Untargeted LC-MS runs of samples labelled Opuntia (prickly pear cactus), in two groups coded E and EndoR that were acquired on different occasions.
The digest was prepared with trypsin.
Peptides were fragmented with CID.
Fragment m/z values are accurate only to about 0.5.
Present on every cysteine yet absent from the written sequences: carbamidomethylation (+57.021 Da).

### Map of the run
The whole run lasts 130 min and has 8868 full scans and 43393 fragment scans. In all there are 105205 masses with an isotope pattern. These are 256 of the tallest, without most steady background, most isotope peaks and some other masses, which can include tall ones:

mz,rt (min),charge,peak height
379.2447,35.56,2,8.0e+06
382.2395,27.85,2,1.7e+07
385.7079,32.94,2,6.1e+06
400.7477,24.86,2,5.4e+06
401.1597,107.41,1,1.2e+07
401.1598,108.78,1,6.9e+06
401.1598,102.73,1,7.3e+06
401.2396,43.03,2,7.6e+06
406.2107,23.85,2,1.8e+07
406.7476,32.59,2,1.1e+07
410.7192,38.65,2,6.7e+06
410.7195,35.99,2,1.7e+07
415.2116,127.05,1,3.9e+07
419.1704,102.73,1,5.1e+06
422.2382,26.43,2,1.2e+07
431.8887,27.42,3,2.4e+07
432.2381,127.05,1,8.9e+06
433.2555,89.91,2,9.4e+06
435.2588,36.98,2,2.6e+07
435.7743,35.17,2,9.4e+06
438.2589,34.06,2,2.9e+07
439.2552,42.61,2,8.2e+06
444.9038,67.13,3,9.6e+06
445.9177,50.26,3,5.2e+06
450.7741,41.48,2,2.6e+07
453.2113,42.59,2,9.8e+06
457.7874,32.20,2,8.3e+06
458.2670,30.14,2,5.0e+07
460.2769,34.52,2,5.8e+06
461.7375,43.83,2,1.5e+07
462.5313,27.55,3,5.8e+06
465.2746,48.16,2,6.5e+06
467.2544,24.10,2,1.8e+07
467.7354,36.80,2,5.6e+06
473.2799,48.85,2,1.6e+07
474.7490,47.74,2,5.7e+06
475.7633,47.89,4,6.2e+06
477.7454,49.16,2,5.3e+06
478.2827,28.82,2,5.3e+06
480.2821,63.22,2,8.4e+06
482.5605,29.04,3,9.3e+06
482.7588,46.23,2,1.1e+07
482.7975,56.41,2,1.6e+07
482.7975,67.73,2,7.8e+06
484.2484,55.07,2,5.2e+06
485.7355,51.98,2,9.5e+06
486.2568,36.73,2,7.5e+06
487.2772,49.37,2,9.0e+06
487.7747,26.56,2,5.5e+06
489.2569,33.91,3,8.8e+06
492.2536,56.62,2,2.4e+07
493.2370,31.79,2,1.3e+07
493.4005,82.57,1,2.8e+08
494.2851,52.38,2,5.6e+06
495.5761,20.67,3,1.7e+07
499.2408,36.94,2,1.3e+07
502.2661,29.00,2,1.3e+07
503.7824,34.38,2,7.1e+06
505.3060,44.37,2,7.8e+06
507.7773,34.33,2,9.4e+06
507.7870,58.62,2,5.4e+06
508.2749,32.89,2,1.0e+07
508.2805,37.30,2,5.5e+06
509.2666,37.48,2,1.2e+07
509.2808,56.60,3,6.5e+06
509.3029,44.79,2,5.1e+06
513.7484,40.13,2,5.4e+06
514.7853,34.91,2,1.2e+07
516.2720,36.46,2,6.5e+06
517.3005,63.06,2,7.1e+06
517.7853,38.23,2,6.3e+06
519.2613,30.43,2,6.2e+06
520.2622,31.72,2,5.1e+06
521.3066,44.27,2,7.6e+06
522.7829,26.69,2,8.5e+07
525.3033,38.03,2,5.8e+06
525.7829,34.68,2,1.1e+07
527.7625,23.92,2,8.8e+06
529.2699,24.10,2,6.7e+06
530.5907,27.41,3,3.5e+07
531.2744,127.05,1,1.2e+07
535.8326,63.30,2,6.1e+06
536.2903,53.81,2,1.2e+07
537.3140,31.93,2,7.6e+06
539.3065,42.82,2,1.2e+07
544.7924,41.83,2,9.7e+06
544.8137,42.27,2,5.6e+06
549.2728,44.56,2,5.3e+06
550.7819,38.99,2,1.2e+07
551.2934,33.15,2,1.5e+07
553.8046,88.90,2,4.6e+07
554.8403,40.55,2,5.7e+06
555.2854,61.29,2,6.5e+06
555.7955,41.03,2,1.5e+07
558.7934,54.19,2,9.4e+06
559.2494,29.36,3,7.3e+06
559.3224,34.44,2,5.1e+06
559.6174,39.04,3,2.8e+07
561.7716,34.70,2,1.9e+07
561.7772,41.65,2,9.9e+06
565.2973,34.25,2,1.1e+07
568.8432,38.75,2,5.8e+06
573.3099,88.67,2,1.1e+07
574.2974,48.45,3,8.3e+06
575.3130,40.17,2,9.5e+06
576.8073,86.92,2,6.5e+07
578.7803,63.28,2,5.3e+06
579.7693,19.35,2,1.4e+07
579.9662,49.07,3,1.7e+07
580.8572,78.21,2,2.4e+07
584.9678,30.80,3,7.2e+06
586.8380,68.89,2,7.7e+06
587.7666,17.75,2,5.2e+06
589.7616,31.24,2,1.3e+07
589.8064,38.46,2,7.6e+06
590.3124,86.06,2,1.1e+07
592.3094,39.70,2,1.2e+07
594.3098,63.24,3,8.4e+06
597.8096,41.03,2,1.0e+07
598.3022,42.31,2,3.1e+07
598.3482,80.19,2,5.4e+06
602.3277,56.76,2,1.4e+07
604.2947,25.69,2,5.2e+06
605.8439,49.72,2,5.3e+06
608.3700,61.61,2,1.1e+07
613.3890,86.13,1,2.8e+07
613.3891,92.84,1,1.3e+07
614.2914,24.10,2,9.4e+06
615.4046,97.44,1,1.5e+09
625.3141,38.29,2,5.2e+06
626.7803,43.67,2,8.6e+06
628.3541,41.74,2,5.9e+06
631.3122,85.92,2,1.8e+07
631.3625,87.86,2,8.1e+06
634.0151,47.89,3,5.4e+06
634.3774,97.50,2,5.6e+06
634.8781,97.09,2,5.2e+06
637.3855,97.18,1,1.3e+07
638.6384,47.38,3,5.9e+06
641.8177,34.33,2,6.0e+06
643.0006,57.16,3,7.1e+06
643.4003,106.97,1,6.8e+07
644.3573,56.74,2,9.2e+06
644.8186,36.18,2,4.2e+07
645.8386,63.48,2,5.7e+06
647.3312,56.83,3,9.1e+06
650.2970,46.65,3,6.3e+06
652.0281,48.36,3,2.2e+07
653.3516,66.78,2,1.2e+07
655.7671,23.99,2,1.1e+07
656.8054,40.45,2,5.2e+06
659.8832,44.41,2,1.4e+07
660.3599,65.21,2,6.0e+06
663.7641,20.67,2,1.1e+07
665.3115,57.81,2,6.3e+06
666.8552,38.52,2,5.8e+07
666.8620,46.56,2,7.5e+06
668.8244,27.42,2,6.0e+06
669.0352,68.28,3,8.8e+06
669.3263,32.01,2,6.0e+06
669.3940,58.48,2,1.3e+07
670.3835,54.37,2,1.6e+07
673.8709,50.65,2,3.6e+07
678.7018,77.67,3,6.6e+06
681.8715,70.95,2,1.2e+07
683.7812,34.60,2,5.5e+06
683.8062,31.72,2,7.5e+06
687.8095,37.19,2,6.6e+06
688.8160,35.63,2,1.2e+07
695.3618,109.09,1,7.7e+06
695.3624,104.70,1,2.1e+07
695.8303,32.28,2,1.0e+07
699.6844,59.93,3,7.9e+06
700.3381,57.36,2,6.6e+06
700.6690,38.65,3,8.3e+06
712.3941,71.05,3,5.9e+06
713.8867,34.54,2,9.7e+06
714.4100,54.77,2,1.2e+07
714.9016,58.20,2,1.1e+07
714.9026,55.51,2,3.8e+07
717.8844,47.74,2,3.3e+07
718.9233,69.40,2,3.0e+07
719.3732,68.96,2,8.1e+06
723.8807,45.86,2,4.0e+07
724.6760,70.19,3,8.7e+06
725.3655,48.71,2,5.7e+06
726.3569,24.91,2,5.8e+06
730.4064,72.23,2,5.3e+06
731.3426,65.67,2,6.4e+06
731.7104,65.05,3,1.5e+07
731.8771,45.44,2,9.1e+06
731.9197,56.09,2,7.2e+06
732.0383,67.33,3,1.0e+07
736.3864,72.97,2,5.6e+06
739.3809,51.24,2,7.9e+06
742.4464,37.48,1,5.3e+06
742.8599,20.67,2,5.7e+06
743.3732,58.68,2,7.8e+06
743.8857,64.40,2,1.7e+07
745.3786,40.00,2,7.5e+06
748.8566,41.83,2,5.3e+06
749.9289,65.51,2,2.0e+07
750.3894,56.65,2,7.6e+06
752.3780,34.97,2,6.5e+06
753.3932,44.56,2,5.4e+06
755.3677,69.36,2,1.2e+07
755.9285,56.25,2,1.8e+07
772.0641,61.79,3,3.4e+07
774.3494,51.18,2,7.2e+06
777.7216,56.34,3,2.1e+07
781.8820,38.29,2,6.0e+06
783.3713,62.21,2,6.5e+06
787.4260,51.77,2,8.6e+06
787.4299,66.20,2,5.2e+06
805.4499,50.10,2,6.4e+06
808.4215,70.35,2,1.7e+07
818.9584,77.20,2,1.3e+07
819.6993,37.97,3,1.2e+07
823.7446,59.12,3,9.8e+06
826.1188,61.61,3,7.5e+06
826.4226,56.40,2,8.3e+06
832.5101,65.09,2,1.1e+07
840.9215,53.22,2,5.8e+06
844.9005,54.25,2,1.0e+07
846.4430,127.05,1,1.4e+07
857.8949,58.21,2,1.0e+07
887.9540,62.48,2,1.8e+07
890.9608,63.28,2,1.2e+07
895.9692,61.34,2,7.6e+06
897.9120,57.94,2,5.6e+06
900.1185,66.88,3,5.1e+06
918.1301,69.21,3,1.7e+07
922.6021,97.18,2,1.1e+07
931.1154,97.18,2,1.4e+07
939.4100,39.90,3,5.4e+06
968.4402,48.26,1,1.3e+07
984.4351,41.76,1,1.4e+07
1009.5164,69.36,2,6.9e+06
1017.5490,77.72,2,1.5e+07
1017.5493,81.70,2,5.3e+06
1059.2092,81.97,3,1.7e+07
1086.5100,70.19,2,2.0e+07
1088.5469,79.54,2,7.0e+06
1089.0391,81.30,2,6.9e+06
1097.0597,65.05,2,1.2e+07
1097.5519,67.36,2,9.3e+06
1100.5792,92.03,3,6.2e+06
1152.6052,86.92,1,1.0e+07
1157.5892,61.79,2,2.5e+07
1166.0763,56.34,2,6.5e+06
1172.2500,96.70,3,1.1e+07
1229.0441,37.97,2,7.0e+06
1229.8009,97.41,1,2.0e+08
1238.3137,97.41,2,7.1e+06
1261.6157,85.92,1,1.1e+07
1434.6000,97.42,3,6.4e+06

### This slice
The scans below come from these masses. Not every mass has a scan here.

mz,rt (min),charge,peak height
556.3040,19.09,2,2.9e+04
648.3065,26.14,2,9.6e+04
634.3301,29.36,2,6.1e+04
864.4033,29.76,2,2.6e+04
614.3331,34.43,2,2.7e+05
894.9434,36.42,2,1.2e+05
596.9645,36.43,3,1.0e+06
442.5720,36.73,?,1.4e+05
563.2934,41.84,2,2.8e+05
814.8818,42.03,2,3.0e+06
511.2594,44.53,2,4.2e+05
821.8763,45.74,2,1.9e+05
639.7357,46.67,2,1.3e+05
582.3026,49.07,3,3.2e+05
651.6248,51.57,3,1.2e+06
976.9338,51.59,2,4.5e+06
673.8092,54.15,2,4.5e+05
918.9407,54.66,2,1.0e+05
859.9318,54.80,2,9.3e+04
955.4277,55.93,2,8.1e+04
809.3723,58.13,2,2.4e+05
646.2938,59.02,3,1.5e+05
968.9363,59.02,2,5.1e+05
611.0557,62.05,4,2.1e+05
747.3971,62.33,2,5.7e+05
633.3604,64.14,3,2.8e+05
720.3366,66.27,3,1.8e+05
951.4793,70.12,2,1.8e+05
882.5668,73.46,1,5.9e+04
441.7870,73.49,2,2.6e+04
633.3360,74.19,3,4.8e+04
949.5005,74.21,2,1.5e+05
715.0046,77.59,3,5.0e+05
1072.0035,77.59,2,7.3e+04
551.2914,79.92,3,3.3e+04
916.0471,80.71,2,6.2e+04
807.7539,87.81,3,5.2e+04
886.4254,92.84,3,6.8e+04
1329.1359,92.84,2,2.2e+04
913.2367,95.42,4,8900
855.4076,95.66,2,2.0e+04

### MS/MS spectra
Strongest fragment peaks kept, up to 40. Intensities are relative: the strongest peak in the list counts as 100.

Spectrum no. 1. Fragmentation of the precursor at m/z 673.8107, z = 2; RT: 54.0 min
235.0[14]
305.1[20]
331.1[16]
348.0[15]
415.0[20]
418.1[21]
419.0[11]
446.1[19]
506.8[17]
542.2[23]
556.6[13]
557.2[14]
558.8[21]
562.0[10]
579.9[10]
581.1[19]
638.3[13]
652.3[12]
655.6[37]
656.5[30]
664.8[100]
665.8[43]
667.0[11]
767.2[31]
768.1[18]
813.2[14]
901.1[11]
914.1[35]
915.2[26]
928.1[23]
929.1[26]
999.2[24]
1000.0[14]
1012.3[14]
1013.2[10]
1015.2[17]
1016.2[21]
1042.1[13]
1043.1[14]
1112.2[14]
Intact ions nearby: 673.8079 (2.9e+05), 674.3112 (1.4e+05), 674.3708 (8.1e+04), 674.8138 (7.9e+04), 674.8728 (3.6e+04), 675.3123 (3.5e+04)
Assigned peaks:
y3: 305.1
y4: 418.1
y5: 581.1
y6: 652.3
y7: 767.2
y8: 914.1
y9: 1015.2
y10++: 558.8
b5: 579.9
b8: 929.1
b9: 1042.1
b4-H2O: 415.0
b5-H2O: 562.0
precursor-H2O++: 664.8
y7 isotope: 768.1
y8 isotope: 915.2
Rank 1: DDTTFDAYITGK
Reliability: confident

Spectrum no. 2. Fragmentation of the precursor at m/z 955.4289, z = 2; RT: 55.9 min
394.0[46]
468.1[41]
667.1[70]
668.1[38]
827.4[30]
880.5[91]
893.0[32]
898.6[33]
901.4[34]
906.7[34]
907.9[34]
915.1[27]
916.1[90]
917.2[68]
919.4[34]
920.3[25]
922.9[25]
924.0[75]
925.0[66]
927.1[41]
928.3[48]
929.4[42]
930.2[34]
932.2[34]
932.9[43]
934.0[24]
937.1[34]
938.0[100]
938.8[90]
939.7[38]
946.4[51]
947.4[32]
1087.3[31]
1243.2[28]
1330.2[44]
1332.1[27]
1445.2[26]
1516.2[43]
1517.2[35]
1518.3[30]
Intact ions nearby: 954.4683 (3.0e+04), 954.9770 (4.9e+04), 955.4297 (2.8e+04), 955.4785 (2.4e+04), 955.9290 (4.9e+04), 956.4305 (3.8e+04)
Assigned peaks:
y4: 468.1
y6: 667.1
y8: 927.1
y9: 1087.3
y12: 1330.2
y13: 1445.2
y14: 1516.2
b3: 394.0
b11: 1243.2
precursor-H2O++: 946.4
y6 isotope: 668.1
y14 isotope: 1517.2
Rank 1: M[+15.9949]FVADGGECFIAQSYAK
Reliability: fairly confident

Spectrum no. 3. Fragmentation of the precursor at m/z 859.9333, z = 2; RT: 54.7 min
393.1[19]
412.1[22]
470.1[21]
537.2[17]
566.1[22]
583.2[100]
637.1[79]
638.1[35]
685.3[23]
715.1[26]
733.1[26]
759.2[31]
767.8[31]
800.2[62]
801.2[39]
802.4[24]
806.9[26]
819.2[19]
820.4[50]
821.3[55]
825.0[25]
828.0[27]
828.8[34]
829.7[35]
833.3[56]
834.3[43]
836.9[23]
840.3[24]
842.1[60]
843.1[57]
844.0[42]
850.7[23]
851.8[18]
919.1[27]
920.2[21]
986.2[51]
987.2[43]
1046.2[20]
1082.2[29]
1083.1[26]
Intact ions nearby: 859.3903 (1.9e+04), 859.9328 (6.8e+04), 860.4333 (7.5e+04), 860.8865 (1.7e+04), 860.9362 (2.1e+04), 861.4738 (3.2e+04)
Assigned peaks:
y4: 412.1
y6: 637.1
y7: 800.2
y8: 986.2
y14++: 767.8
b8: 733.1
b9: 919.1
b10: 1082.2
b8-H2O: 715.1
precursor-H2O++: 850.7
y6 isotope: 638.1
y7 isotope: 801.2
Rank 1: IAGYGGDVWYPQPAPK
Reliability: tentative

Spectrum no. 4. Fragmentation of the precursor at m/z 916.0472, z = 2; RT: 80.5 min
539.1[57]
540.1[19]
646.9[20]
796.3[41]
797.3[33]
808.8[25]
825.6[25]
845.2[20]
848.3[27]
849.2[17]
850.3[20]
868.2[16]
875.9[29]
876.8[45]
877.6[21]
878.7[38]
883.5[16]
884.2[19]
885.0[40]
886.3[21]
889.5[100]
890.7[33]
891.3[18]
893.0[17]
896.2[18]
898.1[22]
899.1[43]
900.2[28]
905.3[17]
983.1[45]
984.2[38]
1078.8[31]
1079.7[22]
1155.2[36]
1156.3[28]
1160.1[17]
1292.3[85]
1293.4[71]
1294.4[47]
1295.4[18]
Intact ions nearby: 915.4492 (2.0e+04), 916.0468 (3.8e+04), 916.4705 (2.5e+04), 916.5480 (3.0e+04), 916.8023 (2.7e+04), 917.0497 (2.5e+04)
Assigned peaks: nothing assigned
Rank 1: no reliable match

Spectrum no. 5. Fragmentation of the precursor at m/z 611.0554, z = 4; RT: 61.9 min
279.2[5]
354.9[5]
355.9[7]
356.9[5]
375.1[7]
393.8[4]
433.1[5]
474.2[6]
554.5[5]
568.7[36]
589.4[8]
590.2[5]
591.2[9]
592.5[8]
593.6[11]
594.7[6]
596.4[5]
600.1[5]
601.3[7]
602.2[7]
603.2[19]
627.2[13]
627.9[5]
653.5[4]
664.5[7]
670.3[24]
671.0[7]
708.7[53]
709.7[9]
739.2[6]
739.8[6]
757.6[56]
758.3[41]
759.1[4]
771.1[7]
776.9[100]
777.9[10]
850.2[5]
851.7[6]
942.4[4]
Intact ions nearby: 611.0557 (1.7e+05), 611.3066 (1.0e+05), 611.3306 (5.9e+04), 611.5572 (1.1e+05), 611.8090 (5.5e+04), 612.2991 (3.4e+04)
Assigned peaks:
y7++: 393.8
y17+++: 670.3
y18+++: 708.7
y19+++: 757.6
y20+++: 776.9
b4: 433.1
b10++: 593.6
b16++: 942.4
Rank 1: LGFDEAFNYKEEPDLDAALKR
Reliability: confident

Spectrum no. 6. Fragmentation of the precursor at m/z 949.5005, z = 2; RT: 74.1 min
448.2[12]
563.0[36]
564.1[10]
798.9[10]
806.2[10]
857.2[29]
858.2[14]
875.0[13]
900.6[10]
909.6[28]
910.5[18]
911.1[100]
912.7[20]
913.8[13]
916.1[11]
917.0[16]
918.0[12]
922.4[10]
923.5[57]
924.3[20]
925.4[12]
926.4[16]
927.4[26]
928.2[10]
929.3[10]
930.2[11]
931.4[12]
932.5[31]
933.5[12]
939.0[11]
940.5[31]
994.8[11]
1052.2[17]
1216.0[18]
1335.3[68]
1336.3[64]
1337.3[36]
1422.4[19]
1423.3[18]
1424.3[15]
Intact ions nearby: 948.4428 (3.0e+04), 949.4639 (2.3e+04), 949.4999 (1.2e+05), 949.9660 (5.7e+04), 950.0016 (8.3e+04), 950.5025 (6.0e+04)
Assigned peaks:
y4: 448.2
y8: 806.2
y10: 1052.2
y13: 1335.3
y14: 1422.4
y16++: 857.2
b5: 563.0
precursor-H2O++: 940.5
b5 isotope: 564.1
y13 isotope: 1336.3
y14 isotope: 1423.3
Rank 1: ALQYSPDAVFSTAVTSLK
Reliability: fairly confident

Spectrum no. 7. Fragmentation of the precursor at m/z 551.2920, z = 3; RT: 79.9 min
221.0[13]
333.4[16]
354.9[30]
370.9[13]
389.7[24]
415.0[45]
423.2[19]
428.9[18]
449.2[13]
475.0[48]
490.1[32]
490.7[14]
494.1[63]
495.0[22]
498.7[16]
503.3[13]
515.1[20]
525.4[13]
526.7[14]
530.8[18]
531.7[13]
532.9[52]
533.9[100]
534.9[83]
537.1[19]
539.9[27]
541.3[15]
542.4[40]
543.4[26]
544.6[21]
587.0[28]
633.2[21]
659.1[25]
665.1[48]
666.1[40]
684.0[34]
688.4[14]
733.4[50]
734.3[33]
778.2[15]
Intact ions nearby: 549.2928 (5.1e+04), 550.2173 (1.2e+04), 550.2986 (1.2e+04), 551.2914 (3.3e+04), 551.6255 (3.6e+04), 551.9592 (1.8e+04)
Assigned peaks:
y3: 423.2
y5: 665.1
y6: 778.2
y6++: 389.7
y8++: 532.9
y10++: 633.2
y11++: 684.0
y12++: 733.4
b6: 587.0
b9++: 494.1
Rank 1: GEVTTVTWILEFEK
Reliability: confident

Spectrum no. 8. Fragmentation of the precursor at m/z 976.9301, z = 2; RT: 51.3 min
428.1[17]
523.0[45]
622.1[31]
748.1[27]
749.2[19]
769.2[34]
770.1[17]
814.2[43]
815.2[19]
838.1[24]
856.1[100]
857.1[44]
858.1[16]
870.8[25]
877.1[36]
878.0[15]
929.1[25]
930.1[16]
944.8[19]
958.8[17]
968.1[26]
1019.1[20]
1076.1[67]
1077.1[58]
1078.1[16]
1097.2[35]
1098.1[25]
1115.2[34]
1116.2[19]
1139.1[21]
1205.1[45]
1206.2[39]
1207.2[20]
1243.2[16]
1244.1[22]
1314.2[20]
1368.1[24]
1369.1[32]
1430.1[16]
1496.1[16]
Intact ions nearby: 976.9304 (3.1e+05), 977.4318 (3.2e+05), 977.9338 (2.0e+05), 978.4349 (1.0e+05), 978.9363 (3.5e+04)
Assigned peaks:
y4: 523.0
y5: 622.1
y6: 769.2
y7: 856.1
y8: 1019.1
y9: 1076.1
y10: 1205.1
y11: 1368.1
y14++: 870.8
b6: 748.1
b7: 877.1
b9: 1097.2
y7-H2O: 838.1
b11-NH3: 1314.2
y6 isotope: 770.1
y7 isotope: 857.1
b7 isotope: 878.0
y9 isotope: 1077.1
b9 isotope: 1098.1
y10 isotope: 1206.2
Rank 1: LVEDQYEGYSFVM[+15.9949]NDK
Reliability: confident

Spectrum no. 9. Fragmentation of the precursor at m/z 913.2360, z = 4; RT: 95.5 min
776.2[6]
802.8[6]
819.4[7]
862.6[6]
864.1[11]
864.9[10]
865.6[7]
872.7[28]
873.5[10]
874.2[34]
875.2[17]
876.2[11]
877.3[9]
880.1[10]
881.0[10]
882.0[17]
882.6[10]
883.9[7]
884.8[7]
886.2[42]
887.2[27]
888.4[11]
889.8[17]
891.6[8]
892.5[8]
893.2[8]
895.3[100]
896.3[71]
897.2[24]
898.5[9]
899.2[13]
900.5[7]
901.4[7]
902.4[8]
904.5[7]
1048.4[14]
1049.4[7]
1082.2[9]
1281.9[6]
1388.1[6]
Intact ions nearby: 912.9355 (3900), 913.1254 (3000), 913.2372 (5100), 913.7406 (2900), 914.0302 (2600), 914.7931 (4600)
Assigned peaks: nothing assigned
Rank 1: no peptide assigned

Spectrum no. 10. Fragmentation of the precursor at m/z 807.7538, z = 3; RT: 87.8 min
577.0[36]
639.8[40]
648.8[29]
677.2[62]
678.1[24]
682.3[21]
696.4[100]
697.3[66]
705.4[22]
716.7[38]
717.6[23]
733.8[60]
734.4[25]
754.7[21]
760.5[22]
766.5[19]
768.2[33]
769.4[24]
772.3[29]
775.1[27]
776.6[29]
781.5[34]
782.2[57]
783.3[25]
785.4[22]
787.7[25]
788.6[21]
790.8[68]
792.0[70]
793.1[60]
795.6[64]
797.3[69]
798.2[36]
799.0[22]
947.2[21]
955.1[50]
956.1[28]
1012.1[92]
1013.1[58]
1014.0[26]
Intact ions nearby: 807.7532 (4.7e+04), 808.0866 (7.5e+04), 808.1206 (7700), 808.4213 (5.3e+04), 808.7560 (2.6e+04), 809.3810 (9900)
Assigned peaks:
y6: 677.2
y7: 792.0
y8: 955.1
y9: 1012.1
b11++: 577.0
b13++: 648.8
b14++: 705.4
b15++: 733.8
y7-NH3: 775.1
b13-H2O++: 639.8
y6 isotope: 678.1
y8 isotope: 956.1
y9 isotope: 1013.1
Rank 1: IQVSDAAIQLLGSLGYDPNYGAR
Reliability: tentative

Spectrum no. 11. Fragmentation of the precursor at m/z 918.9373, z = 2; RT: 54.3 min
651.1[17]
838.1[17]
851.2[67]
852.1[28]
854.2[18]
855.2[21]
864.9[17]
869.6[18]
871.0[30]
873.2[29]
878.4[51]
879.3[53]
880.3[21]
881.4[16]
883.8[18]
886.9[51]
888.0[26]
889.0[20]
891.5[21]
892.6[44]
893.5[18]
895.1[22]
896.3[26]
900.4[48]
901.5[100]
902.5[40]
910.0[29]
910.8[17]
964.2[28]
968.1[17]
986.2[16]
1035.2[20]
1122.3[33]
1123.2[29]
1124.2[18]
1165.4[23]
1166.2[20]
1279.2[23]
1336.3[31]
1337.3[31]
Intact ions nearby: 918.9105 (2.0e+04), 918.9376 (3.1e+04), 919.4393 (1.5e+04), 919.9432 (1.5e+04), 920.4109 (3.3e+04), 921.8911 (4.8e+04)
Assigned peaks:
y5: 651.1
y7: 851.2
y8: 964.2
y9: 1035.2
y10: 1122.3
b9: 873.2
b10: 986.2
b9-H2O: 855.2
y7 isotope: 852.1
y10 isotope: 1123.2
Rank 1: NDDGVTLSALSLM[+15.9949]NQDK
Reliability: fairly confident

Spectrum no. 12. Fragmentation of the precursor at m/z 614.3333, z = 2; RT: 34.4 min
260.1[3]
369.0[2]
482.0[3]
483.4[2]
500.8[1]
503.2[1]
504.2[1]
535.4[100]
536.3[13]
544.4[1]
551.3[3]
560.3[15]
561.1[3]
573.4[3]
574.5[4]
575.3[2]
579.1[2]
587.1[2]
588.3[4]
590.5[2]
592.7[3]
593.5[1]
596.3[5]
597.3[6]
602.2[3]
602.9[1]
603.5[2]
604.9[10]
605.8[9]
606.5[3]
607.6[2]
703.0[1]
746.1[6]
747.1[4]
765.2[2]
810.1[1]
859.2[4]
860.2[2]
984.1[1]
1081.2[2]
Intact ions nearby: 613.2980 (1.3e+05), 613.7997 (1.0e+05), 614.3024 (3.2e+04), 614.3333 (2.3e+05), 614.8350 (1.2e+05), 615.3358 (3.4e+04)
Assigned peaks:
y2: 260.1
y6: 746.1
y7: 859.2
y9++: 535.4
b5: 482.0
b10: 1081.2
precursor-H2O++: 604.9
y7 isotope: 860.2
Rank 1: SAPIIENQDLK
Reliability: leaning

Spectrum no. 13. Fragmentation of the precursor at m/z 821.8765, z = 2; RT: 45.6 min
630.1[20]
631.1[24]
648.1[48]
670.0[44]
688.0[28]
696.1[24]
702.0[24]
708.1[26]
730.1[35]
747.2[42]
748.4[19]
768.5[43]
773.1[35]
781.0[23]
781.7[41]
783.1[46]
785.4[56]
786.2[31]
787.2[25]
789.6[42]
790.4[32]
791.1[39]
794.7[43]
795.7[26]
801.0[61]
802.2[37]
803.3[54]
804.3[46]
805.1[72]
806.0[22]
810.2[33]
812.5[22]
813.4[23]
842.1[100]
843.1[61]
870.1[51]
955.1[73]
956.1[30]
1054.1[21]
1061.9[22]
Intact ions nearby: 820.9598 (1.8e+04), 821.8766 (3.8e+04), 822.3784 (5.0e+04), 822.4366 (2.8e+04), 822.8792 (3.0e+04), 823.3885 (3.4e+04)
Assigned peaks:
y6: 670.0
y8: 842.1
y9: 955.1
y10: 1054.1
b7: 688.0
precursor-H2O++: 812.5
y8 isotope: 843.1
y9 isotope: 956.1
Rank 1: SSVEDAVIGDTSGDYK
Reliability: fairly confident

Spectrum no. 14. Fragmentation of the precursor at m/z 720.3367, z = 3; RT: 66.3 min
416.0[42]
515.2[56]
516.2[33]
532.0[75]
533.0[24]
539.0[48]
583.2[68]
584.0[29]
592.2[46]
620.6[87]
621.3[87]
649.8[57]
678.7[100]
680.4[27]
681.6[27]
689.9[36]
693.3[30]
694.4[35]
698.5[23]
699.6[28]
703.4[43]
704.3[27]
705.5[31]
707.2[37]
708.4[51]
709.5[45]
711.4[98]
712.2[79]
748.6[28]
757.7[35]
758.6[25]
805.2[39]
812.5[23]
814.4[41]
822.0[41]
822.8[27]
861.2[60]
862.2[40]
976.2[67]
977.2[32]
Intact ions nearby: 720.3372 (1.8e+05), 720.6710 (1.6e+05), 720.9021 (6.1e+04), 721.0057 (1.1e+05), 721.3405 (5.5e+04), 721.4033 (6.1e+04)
Assigned peaks: nothing assigned
Rank 1: unassigned

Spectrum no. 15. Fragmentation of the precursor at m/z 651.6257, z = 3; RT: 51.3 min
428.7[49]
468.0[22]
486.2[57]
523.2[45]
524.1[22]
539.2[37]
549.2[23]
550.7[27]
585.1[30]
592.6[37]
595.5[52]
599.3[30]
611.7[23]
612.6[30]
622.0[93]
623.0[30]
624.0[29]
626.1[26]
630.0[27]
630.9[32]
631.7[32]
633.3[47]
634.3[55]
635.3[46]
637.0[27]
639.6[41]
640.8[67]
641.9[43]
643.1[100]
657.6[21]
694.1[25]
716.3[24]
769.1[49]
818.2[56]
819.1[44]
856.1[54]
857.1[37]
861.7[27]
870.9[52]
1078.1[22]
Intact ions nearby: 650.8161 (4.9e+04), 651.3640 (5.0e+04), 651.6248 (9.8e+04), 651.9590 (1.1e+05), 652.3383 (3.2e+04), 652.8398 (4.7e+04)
Same neutral mass as scan 8, at another charge and at about the same time. The peaks in common include that scan's y4, y5, y6, y7 and y14++.
Assigned peaks:
y4: 523.2
y5: 622.0
y6: 769.1
y7: 856.1
y7++: 428.7
y14++: 870.9
b5: 585.1
b8++: 468.0
b9++: 549.2
b10++: 592.6
b12++: 716.3
y14-H2O++: 861.7
y5 isotope: 623.0
y7 isotope: 857.1
Rank 1: LVEDQYEGYSFVM[+15.9949]NDK
Reliability: fairly confident

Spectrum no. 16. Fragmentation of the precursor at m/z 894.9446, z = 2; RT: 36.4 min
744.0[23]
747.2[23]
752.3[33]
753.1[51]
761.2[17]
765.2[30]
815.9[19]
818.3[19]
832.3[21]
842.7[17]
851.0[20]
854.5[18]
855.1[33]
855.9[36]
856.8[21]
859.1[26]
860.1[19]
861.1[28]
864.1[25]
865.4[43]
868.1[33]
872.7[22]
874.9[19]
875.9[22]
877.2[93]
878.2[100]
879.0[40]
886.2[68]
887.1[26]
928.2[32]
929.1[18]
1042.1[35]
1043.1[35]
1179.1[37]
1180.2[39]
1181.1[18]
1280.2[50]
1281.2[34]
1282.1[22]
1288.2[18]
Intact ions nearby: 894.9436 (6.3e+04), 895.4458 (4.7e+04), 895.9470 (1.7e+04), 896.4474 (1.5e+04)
Assigned peaks:
y7: 765.2
y8: 928.2
y9: 1042.1
y10: 1179.1
y11: 1280.2
y13++: 761.2
b7: 747.2
b8: 861.1
y8 isotope: 929.1
y11 isotope: 1281.2
Rank 1: GPIQLTHNYNYGQAGR
Reliability: confident

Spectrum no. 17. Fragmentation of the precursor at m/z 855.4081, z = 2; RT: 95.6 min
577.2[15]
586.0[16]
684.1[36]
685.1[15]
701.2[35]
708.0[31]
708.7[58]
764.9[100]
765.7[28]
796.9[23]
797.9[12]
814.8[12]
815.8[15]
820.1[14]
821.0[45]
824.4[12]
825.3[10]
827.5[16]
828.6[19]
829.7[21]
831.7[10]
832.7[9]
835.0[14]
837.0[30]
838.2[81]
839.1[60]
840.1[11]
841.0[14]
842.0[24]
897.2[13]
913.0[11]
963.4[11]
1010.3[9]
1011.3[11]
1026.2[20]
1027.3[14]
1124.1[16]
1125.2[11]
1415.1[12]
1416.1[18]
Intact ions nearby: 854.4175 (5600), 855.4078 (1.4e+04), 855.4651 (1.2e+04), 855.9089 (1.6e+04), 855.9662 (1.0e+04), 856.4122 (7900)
Assigned peaks:
b5: 586.0
b6: 701.2
b8: 897.2
b6-NH3: 684.1
b9-H2O: 1026.2
b6-NH3 isotope: 685.1
Rank 1: WGENVDPVFEELLY
Reliability: fairly confident

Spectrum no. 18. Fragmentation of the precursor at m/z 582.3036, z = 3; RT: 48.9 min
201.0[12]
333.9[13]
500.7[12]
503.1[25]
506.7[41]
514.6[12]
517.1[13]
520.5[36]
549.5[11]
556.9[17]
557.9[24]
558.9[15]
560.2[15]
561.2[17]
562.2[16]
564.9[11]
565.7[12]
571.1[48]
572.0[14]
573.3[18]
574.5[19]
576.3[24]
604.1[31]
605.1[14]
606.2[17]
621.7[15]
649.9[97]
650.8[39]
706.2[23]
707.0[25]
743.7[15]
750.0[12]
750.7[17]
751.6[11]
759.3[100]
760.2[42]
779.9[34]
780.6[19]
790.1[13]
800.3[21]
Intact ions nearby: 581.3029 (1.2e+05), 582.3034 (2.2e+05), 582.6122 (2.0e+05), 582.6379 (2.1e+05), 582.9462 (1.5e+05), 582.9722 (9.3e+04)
Assigned peaks:
y5: 503.1
y6: 604.1
y11++: 606.2
y12++: 649.9
y14++: 779.9
y14+++: 520.5
b10++: 571.1
b11++: 621.7
b15++: 800.3
b13++ or y13++: 706.2
y6 isotope: 605.1
Rank 1: ADFISLHM[+15.9949]PLTPATSK
Reliability: confident

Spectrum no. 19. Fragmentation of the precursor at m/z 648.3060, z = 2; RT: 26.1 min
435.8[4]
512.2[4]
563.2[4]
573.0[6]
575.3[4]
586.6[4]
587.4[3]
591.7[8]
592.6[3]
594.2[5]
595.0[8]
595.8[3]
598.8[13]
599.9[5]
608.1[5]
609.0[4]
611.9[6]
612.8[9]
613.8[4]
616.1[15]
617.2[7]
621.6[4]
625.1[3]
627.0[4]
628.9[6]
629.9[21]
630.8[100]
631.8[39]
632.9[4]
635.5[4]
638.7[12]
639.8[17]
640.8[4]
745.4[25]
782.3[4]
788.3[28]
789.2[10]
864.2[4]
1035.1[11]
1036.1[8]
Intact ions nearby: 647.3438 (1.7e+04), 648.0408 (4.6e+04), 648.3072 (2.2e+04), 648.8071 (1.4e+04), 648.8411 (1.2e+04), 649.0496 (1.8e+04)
Assigned peaks:
a9: 782.3
Rank 1: LM[+15.9949]GGGGSFSAGGPGK
Reliability: tentative

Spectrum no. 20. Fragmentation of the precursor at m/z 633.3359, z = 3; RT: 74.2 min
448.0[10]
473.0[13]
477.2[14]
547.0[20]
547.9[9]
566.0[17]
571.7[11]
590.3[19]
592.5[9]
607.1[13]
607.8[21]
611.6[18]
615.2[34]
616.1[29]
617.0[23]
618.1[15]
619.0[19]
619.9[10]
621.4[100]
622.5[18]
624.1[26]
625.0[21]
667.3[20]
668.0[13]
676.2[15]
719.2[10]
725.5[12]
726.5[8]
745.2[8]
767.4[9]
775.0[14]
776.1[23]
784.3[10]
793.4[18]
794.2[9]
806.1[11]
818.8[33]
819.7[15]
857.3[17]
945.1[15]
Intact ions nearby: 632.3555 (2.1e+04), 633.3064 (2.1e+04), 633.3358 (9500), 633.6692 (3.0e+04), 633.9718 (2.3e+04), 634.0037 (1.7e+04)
The same neutral mass as scan 6, at another charge and at about the same time. Recurring here: that scan's y4, y8 and y16++.
Assigned peaks:
y4: 448.0
y5: 547.0
y7: 719.2
y8: 806.1
y9++: 477.2
y15++: 793.4
y16++: 857.3
b7: 775.0
b9: 945.1
b9++: 473.0
b11++: 590.3
b13++: 676.2
b14++: 725.5
b15++: 776.1
y5 isotope: 547.9
Rank 1: ALQYSPDAVFSTAVTSLK
Reliability: confident

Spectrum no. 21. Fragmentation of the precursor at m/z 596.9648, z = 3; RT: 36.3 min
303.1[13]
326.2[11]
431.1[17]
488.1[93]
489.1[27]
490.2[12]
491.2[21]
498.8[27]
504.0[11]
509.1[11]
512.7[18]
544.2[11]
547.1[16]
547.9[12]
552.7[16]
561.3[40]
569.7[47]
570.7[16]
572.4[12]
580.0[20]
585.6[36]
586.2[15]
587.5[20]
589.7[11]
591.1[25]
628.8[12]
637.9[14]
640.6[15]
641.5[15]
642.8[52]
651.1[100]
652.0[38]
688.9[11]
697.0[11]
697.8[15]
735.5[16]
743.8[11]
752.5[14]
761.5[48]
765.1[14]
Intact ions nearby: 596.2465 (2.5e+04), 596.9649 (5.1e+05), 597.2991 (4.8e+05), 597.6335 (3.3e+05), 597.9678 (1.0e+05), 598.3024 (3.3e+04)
Assigned peaks:
y3: 303.1
y4: 431.1
y5: 488.1
y6: 651.1
y6++: 326.2
y7: 765.1
y11++: 640.6
y13++: 761.5
b5: 509.1
b9++: 512.7
b10++: 569.7
b13++: 743.8
b5-H2O: 491.2
precursor-H2O+++: 591.1
y5 isotope: 489.1
y6 isotope: 652.0
Rank 1: GPIQLTHNYNYGQAGR
Reliability: confident

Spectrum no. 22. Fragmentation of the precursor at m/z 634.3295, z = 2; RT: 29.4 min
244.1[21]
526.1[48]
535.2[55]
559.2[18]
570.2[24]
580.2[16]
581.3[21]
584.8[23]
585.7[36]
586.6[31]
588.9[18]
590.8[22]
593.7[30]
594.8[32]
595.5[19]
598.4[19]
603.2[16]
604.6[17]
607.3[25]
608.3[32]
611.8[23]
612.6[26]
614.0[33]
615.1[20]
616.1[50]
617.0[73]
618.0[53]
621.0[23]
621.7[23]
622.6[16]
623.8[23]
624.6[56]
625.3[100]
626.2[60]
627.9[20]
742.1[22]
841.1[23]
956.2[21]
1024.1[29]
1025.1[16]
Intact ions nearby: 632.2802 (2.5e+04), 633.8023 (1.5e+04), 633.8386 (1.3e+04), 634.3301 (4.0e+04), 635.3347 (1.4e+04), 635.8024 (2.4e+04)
Assigned peaks:
y2: 244.1
y5: 526.1
y8: 841.1
y9: 956.2
y10++: 535.2
y11++: 584.8
b7: 742.1
b10: 1024.1
precursor-H2O++: 625.3
b10 isotope: 1025.1
Rank 1: VVIDGEEPGQPK
Reliability: confident

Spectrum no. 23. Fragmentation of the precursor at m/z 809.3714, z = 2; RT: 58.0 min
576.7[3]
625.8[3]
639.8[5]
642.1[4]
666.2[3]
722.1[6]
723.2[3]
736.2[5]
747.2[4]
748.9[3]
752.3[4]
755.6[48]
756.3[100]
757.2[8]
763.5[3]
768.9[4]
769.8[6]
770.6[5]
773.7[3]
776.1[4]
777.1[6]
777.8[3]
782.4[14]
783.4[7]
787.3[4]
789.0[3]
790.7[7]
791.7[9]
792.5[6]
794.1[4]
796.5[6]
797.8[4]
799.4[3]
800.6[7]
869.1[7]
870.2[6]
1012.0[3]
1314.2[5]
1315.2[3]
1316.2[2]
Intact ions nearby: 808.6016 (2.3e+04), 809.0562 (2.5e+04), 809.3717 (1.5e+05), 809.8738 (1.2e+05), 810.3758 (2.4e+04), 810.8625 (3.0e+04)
Assigned peaks: nothing assigned
Rank 1: not identified

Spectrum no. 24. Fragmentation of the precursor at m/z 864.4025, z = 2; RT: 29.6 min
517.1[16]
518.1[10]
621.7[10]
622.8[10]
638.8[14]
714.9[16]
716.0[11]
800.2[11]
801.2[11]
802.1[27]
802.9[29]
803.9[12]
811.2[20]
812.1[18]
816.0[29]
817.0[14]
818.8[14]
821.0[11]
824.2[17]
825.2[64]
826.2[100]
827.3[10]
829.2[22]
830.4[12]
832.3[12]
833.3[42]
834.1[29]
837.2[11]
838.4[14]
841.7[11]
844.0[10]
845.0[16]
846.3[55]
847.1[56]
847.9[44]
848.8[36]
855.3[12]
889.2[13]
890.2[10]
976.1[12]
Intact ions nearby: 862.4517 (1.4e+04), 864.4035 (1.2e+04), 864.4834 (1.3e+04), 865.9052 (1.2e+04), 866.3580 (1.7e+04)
Assigned peaks:
y5: 517.1
y8: 802.1
y9: 889.2
y10: 976.1
y7 or y14++: 714.9
precursor-H2O++: 855.3
Rank 1: AIDYTTSSSSPTPTDGK
Reliability: leaning

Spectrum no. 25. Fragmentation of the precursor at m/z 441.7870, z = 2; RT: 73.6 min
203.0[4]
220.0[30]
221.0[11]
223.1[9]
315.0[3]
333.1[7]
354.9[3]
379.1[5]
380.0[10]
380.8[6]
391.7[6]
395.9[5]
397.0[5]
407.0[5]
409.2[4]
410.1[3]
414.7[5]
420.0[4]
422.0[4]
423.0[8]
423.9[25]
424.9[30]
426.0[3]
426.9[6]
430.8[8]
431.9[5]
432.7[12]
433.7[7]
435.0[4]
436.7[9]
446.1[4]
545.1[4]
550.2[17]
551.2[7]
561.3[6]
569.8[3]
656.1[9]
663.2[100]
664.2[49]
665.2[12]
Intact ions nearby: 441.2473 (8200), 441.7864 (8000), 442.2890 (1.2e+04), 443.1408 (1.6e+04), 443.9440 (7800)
Assigned peaks:
y2: 220.0
y3: 333.1
y4: 446.1
y6: 656.1
b5: 550.2
b6: 663.2
y3-H2O: 315.0
precursor-H2O++: 432.7
b5 isotope: 551.2
b6 isotope: 664.2
Rank 1: LIPILLSN
Reliability: fairly confident

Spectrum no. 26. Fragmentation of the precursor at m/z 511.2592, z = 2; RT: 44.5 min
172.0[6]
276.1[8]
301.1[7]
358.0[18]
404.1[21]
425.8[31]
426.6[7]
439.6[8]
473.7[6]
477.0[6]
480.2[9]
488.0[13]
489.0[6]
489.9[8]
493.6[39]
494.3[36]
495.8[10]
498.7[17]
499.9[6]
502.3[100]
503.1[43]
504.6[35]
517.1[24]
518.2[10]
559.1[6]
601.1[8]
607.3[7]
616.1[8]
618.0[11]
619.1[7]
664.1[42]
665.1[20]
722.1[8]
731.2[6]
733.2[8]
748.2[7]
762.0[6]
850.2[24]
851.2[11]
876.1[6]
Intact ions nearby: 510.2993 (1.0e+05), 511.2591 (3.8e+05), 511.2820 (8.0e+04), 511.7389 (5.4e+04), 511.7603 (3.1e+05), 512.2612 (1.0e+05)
Assigned peaks:
y2: 276.1
y3: 404.1
y4: 517.1
y5: 664.1
y6: 850.2
y6++: 425.8
b2: 172.0
b3: 358.0
b5: 618.0
y7-H2O++: 473.7
b4-NH3: 488.0
b5-NH3: 601.1
precursor-H2O++: 502.3
y4 isotope: 518.2
y5 isotope: 665.1
y6 isotope: 851.2
Rank 1: GNWFIQEK
Reliability: leaning

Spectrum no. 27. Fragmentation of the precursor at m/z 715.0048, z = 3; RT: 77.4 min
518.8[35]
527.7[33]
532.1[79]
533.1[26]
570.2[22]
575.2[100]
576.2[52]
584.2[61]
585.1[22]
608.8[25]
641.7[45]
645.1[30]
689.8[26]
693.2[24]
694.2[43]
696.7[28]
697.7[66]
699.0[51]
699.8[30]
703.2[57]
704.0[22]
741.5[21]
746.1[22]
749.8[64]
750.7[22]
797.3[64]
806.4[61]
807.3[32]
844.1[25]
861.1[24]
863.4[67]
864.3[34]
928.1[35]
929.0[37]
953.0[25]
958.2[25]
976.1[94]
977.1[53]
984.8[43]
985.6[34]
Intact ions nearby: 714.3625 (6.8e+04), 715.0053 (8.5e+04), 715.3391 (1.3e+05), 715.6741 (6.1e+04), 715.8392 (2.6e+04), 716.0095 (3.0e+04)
Assigned peaks:
y4: 532.1
y5: 645.1
y6: 746.1
y7: 861.1
y8: 976.1
b8: 953.0
b9++: 527.7
b10++: 584.2
b11++: 641.7
b12++: 699.0
b13++: 749.8
b14++: 806.4
b16++: 928.1
b17++: 984.8
y7-NH3: 844.1
y8-H2O: 958.2
y13++ or b14-H2O++: 797.3
y8 isotope: 977.1
Rank 1: NALHDCLETIDDTLDELR
Reliability: confident

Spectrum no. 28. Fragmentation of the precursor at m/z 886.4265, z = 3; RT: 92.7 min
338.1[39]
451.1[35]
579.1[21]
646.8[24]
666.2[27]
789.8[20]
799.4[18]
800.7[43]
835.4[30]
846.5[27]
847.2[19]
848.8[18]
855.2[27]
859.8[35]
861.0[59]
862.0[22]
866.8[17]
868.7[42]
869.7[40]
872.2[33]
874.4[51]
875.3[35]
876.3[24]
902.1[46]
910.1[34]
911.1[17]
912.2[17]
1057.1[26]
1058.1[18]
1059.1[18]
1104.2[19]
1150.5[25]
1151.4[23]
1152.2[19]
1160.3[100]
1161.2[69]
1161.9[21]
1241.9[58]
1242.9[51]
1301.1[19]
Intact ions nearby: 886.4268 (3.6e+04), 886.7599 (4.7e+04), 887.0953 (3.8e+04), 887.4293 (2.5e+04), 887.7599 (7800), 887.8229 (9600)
Assigned peaks:
y2: 338.1
y3: 451.1
y4: 579.1
y5: 666.2
y7: 910.1
y8: 1057.1
y13++: 799.4
y20++: 1150.5
b8: 902.1
b15++: 800.7
b16++: 874.4
b20++: 1104.2
b21++: 1160.3
b22++: 1241.9
y7 isotope: 911.1
y8 isotope: 1058.1
Rank 1: DLESSEQLSAQIGELFDESQIYR
Reliability: confident

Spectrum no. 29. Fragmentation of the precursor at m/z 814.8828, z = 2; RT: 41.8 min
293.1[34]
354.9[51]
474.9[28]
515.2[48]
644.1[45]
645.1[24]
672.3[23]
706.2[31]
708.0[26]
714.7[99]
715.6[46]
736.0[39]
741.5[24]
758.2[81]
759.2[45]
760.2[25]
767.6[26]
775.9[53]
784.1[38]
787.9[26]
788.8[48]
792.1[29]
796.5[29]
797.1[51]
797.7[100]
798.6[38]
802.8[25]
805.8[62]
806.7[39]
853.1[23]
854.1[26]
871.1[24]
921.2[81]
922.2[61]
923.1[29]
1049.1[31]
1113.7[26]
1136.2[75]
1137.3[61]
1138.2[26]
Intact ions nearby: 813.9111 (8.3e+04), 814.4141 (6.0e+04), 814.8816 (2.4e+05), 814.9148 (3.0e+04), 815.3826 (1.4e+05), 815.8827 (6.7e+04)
Assigned peaks:
y4: 515.2
y5: 644.1
y6: 758.2
y7: 921.2
y8: 1049.1
y9: 1136.2
y11++: 714.7
b6: 708.0
b7: 871.1
b4-H2O: 474.9
b7-H2O: 853.1
b7-NH3: 854.1
precursor-H2O++: 805.8
y5 isotope: 645.1
y6 isotope: 759.2
y7 isotope: 922.2
y9 isotope: 1137.3
Rank 1: EAYESQYNENLIR
Reliability: confident

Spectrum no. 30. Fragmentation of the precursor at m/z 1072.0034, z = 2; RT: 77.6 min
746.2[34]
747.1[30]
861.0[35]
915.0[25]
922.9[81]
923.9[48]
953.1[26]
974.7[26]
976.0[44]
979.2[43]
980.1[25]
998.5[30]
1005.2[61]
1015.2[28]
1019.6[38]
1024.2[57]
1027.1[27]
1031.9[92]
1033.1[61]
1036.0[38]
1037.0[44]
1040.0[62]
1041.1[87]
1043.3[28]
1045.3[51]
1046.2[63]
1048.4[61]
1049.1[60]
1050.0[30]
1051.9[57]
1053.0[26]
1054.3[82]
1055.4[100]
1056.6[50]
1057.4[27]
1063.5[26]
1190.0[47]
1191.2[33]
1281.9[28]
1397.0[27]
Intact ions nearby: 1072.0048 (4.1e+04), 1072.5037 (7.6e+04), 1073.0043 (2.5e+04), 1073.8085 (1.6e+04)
Same neutral mass as scan 27, at another charge and at about the same time. Shared peaks include that scan's b8, y6 and y7.
Assigned peaks:
y6: 746.2
y7: 861.0
y15++: 922.9
y17++: 1015.2
b8: 953.1
b9: 1054.3
Rank 1: NALHDCLETIDDTLDELR
Reliability: fairly confident

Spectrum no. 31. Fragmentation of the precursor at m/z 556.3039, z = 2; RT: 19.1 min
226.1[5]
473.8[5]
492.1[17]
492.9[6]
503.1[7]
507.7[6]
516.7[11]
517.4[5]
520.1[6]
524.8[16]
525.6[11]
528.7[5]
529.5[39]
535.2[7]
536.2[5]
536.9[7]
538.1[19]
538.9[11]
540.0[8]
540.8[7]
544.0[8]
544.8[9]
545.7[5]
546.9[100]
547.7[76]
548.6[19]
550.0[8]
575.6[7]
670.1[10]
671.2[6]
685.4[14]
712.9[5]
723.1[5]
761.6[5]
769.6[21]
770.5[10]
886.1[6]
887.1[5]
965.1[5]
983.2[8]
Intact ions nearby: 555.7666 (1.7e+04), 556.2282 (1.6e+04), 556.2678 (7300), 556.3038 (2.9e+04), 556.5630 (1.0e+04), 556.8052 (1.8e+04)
Assigned peaks:
y6: 670.1
y9: 983.2
y9++: 492.1
b2: 226.1
b7: 723.1
precursor-H2O++: 546.9
Rank 1: KPSEPSPLEK
Reliability: fairly confident

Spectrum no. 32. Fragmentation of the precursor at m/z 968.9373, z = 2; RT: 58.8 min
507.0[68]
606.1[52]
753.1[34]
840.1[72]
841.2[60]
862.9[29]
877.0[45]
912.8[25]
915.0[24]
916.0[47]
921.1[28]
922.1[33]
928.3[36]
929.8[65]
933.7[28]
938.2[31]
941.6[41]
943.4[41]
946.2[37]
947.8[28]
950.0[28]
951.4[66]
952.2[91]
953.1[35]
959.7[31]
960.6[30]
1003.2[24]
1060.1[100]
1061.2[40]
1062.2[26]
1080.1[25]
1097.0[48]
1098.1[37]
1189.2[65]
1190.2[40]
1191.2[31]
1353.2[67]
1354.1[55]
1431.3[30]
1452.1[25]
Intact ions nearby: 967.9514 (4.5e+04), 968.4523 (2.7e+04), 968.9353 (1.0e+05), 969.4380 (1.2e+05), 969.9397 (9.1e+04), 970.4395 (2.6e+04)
Compared with scan 8, the neutral mass is about 15.99 Da lighter. Shared peaks include scan 8's b7. Moved by the same mass: scan 8's y4 to 507.0, y5 to 606.1, y6 to 753.1, y7 to 840.1, y8 to 1003.2.
Assigned peaks:
y4: 507.0
y5: 606.1
y6: 753.1
y7: 840.1
y8: 1003.2
y9: 1060.1
y10: 1189.2
y14++: 862.9
b7: 877.0
b9-NH3: 1080.1
precursor-H2O++: 959.7
y9 isotope: 1061.2
y10 isotope: 1190.2
Rank 1: LVEDQYEGYSFVMNDK
Reliability: confident

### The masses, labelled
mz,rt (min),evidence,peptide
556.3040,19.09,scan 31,KPSEPSPLEK
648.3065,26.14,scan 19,LM[+15.9949]GGGGSFSAGGPGK (only a guess)
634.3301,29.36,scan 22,VVIDGEEPGQPK
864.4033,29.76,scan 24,AIDYTTSSSSPTPTDGK (uncertain)
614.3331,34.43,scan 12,SAPIIENQDLK (uncertain)
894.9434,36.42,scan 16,GPIQLTHNYNYGQAGR
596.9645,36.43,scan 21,GPIQLTHNYNYGQAGR
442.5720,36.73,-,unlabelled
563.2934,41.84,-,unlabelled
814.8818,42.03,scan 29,EAYESQYNENLIR
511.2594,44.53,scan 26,GNWFIQEK (uncertain)
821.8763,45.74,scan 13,SSVEDAVIGDTSGDYK
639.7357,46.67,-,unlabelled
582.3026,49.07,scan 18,ADFISLHM[+15.9949]PLTPATSK
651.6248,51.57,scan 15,LVEDQYEGYSFVM[+15.9949]NDK
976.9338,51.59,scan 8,LVEDQYEGYSFVM[+15.9949]NDK
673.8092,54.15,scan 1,DDTTFDAYITGK
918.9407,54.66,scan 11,NDDGVTLSALSLM[+15.9949]NQDK
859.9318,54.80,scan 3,IAGYGGDVWYPQPAPK (only a guess)
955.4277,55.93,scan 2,M[+15.9949]FVADGGECFIAQSYAK
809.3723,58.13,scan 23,unlabelled
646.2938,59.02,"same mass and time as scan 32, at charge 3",LVEDQYEGYSFVMNDK
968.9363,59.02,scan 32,LVEDQYEGYSFVMNDK
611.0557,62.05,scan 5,LGFDEAFNYKEEPDLDAALKR
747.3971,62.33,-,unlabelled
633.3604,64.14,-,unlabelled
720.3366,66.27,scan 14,unlabelled
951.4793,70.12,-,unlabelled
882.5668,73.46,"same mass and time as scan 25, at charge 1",LIPILLSN
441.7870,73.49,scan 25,LIPILLSN
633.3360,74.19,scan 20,ALQYSPDAVFSTAVTSLK
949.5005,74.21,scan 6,ALQYSPDAVFSTAVTSLK
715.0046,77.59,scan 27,NALHDCLETIDDTLDELR
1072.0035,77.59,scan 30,NALHDCLETIDDTLDELR
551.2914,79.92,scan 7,GEVTTVTWILEFEK
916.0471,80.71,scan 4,unlabelled
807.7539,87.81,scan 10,IQVSDAAIQLLGSLGYDPNYGAR (uncertain)
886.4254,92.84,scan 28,DLESSEQLSAQIGELFDESQIYR
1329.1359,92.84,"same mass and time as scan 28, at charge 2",DLESSEQLSAQIGELFDESQIYR
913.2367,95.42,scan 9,unlabelled
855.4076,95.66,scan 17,WGENVDPVFEELLY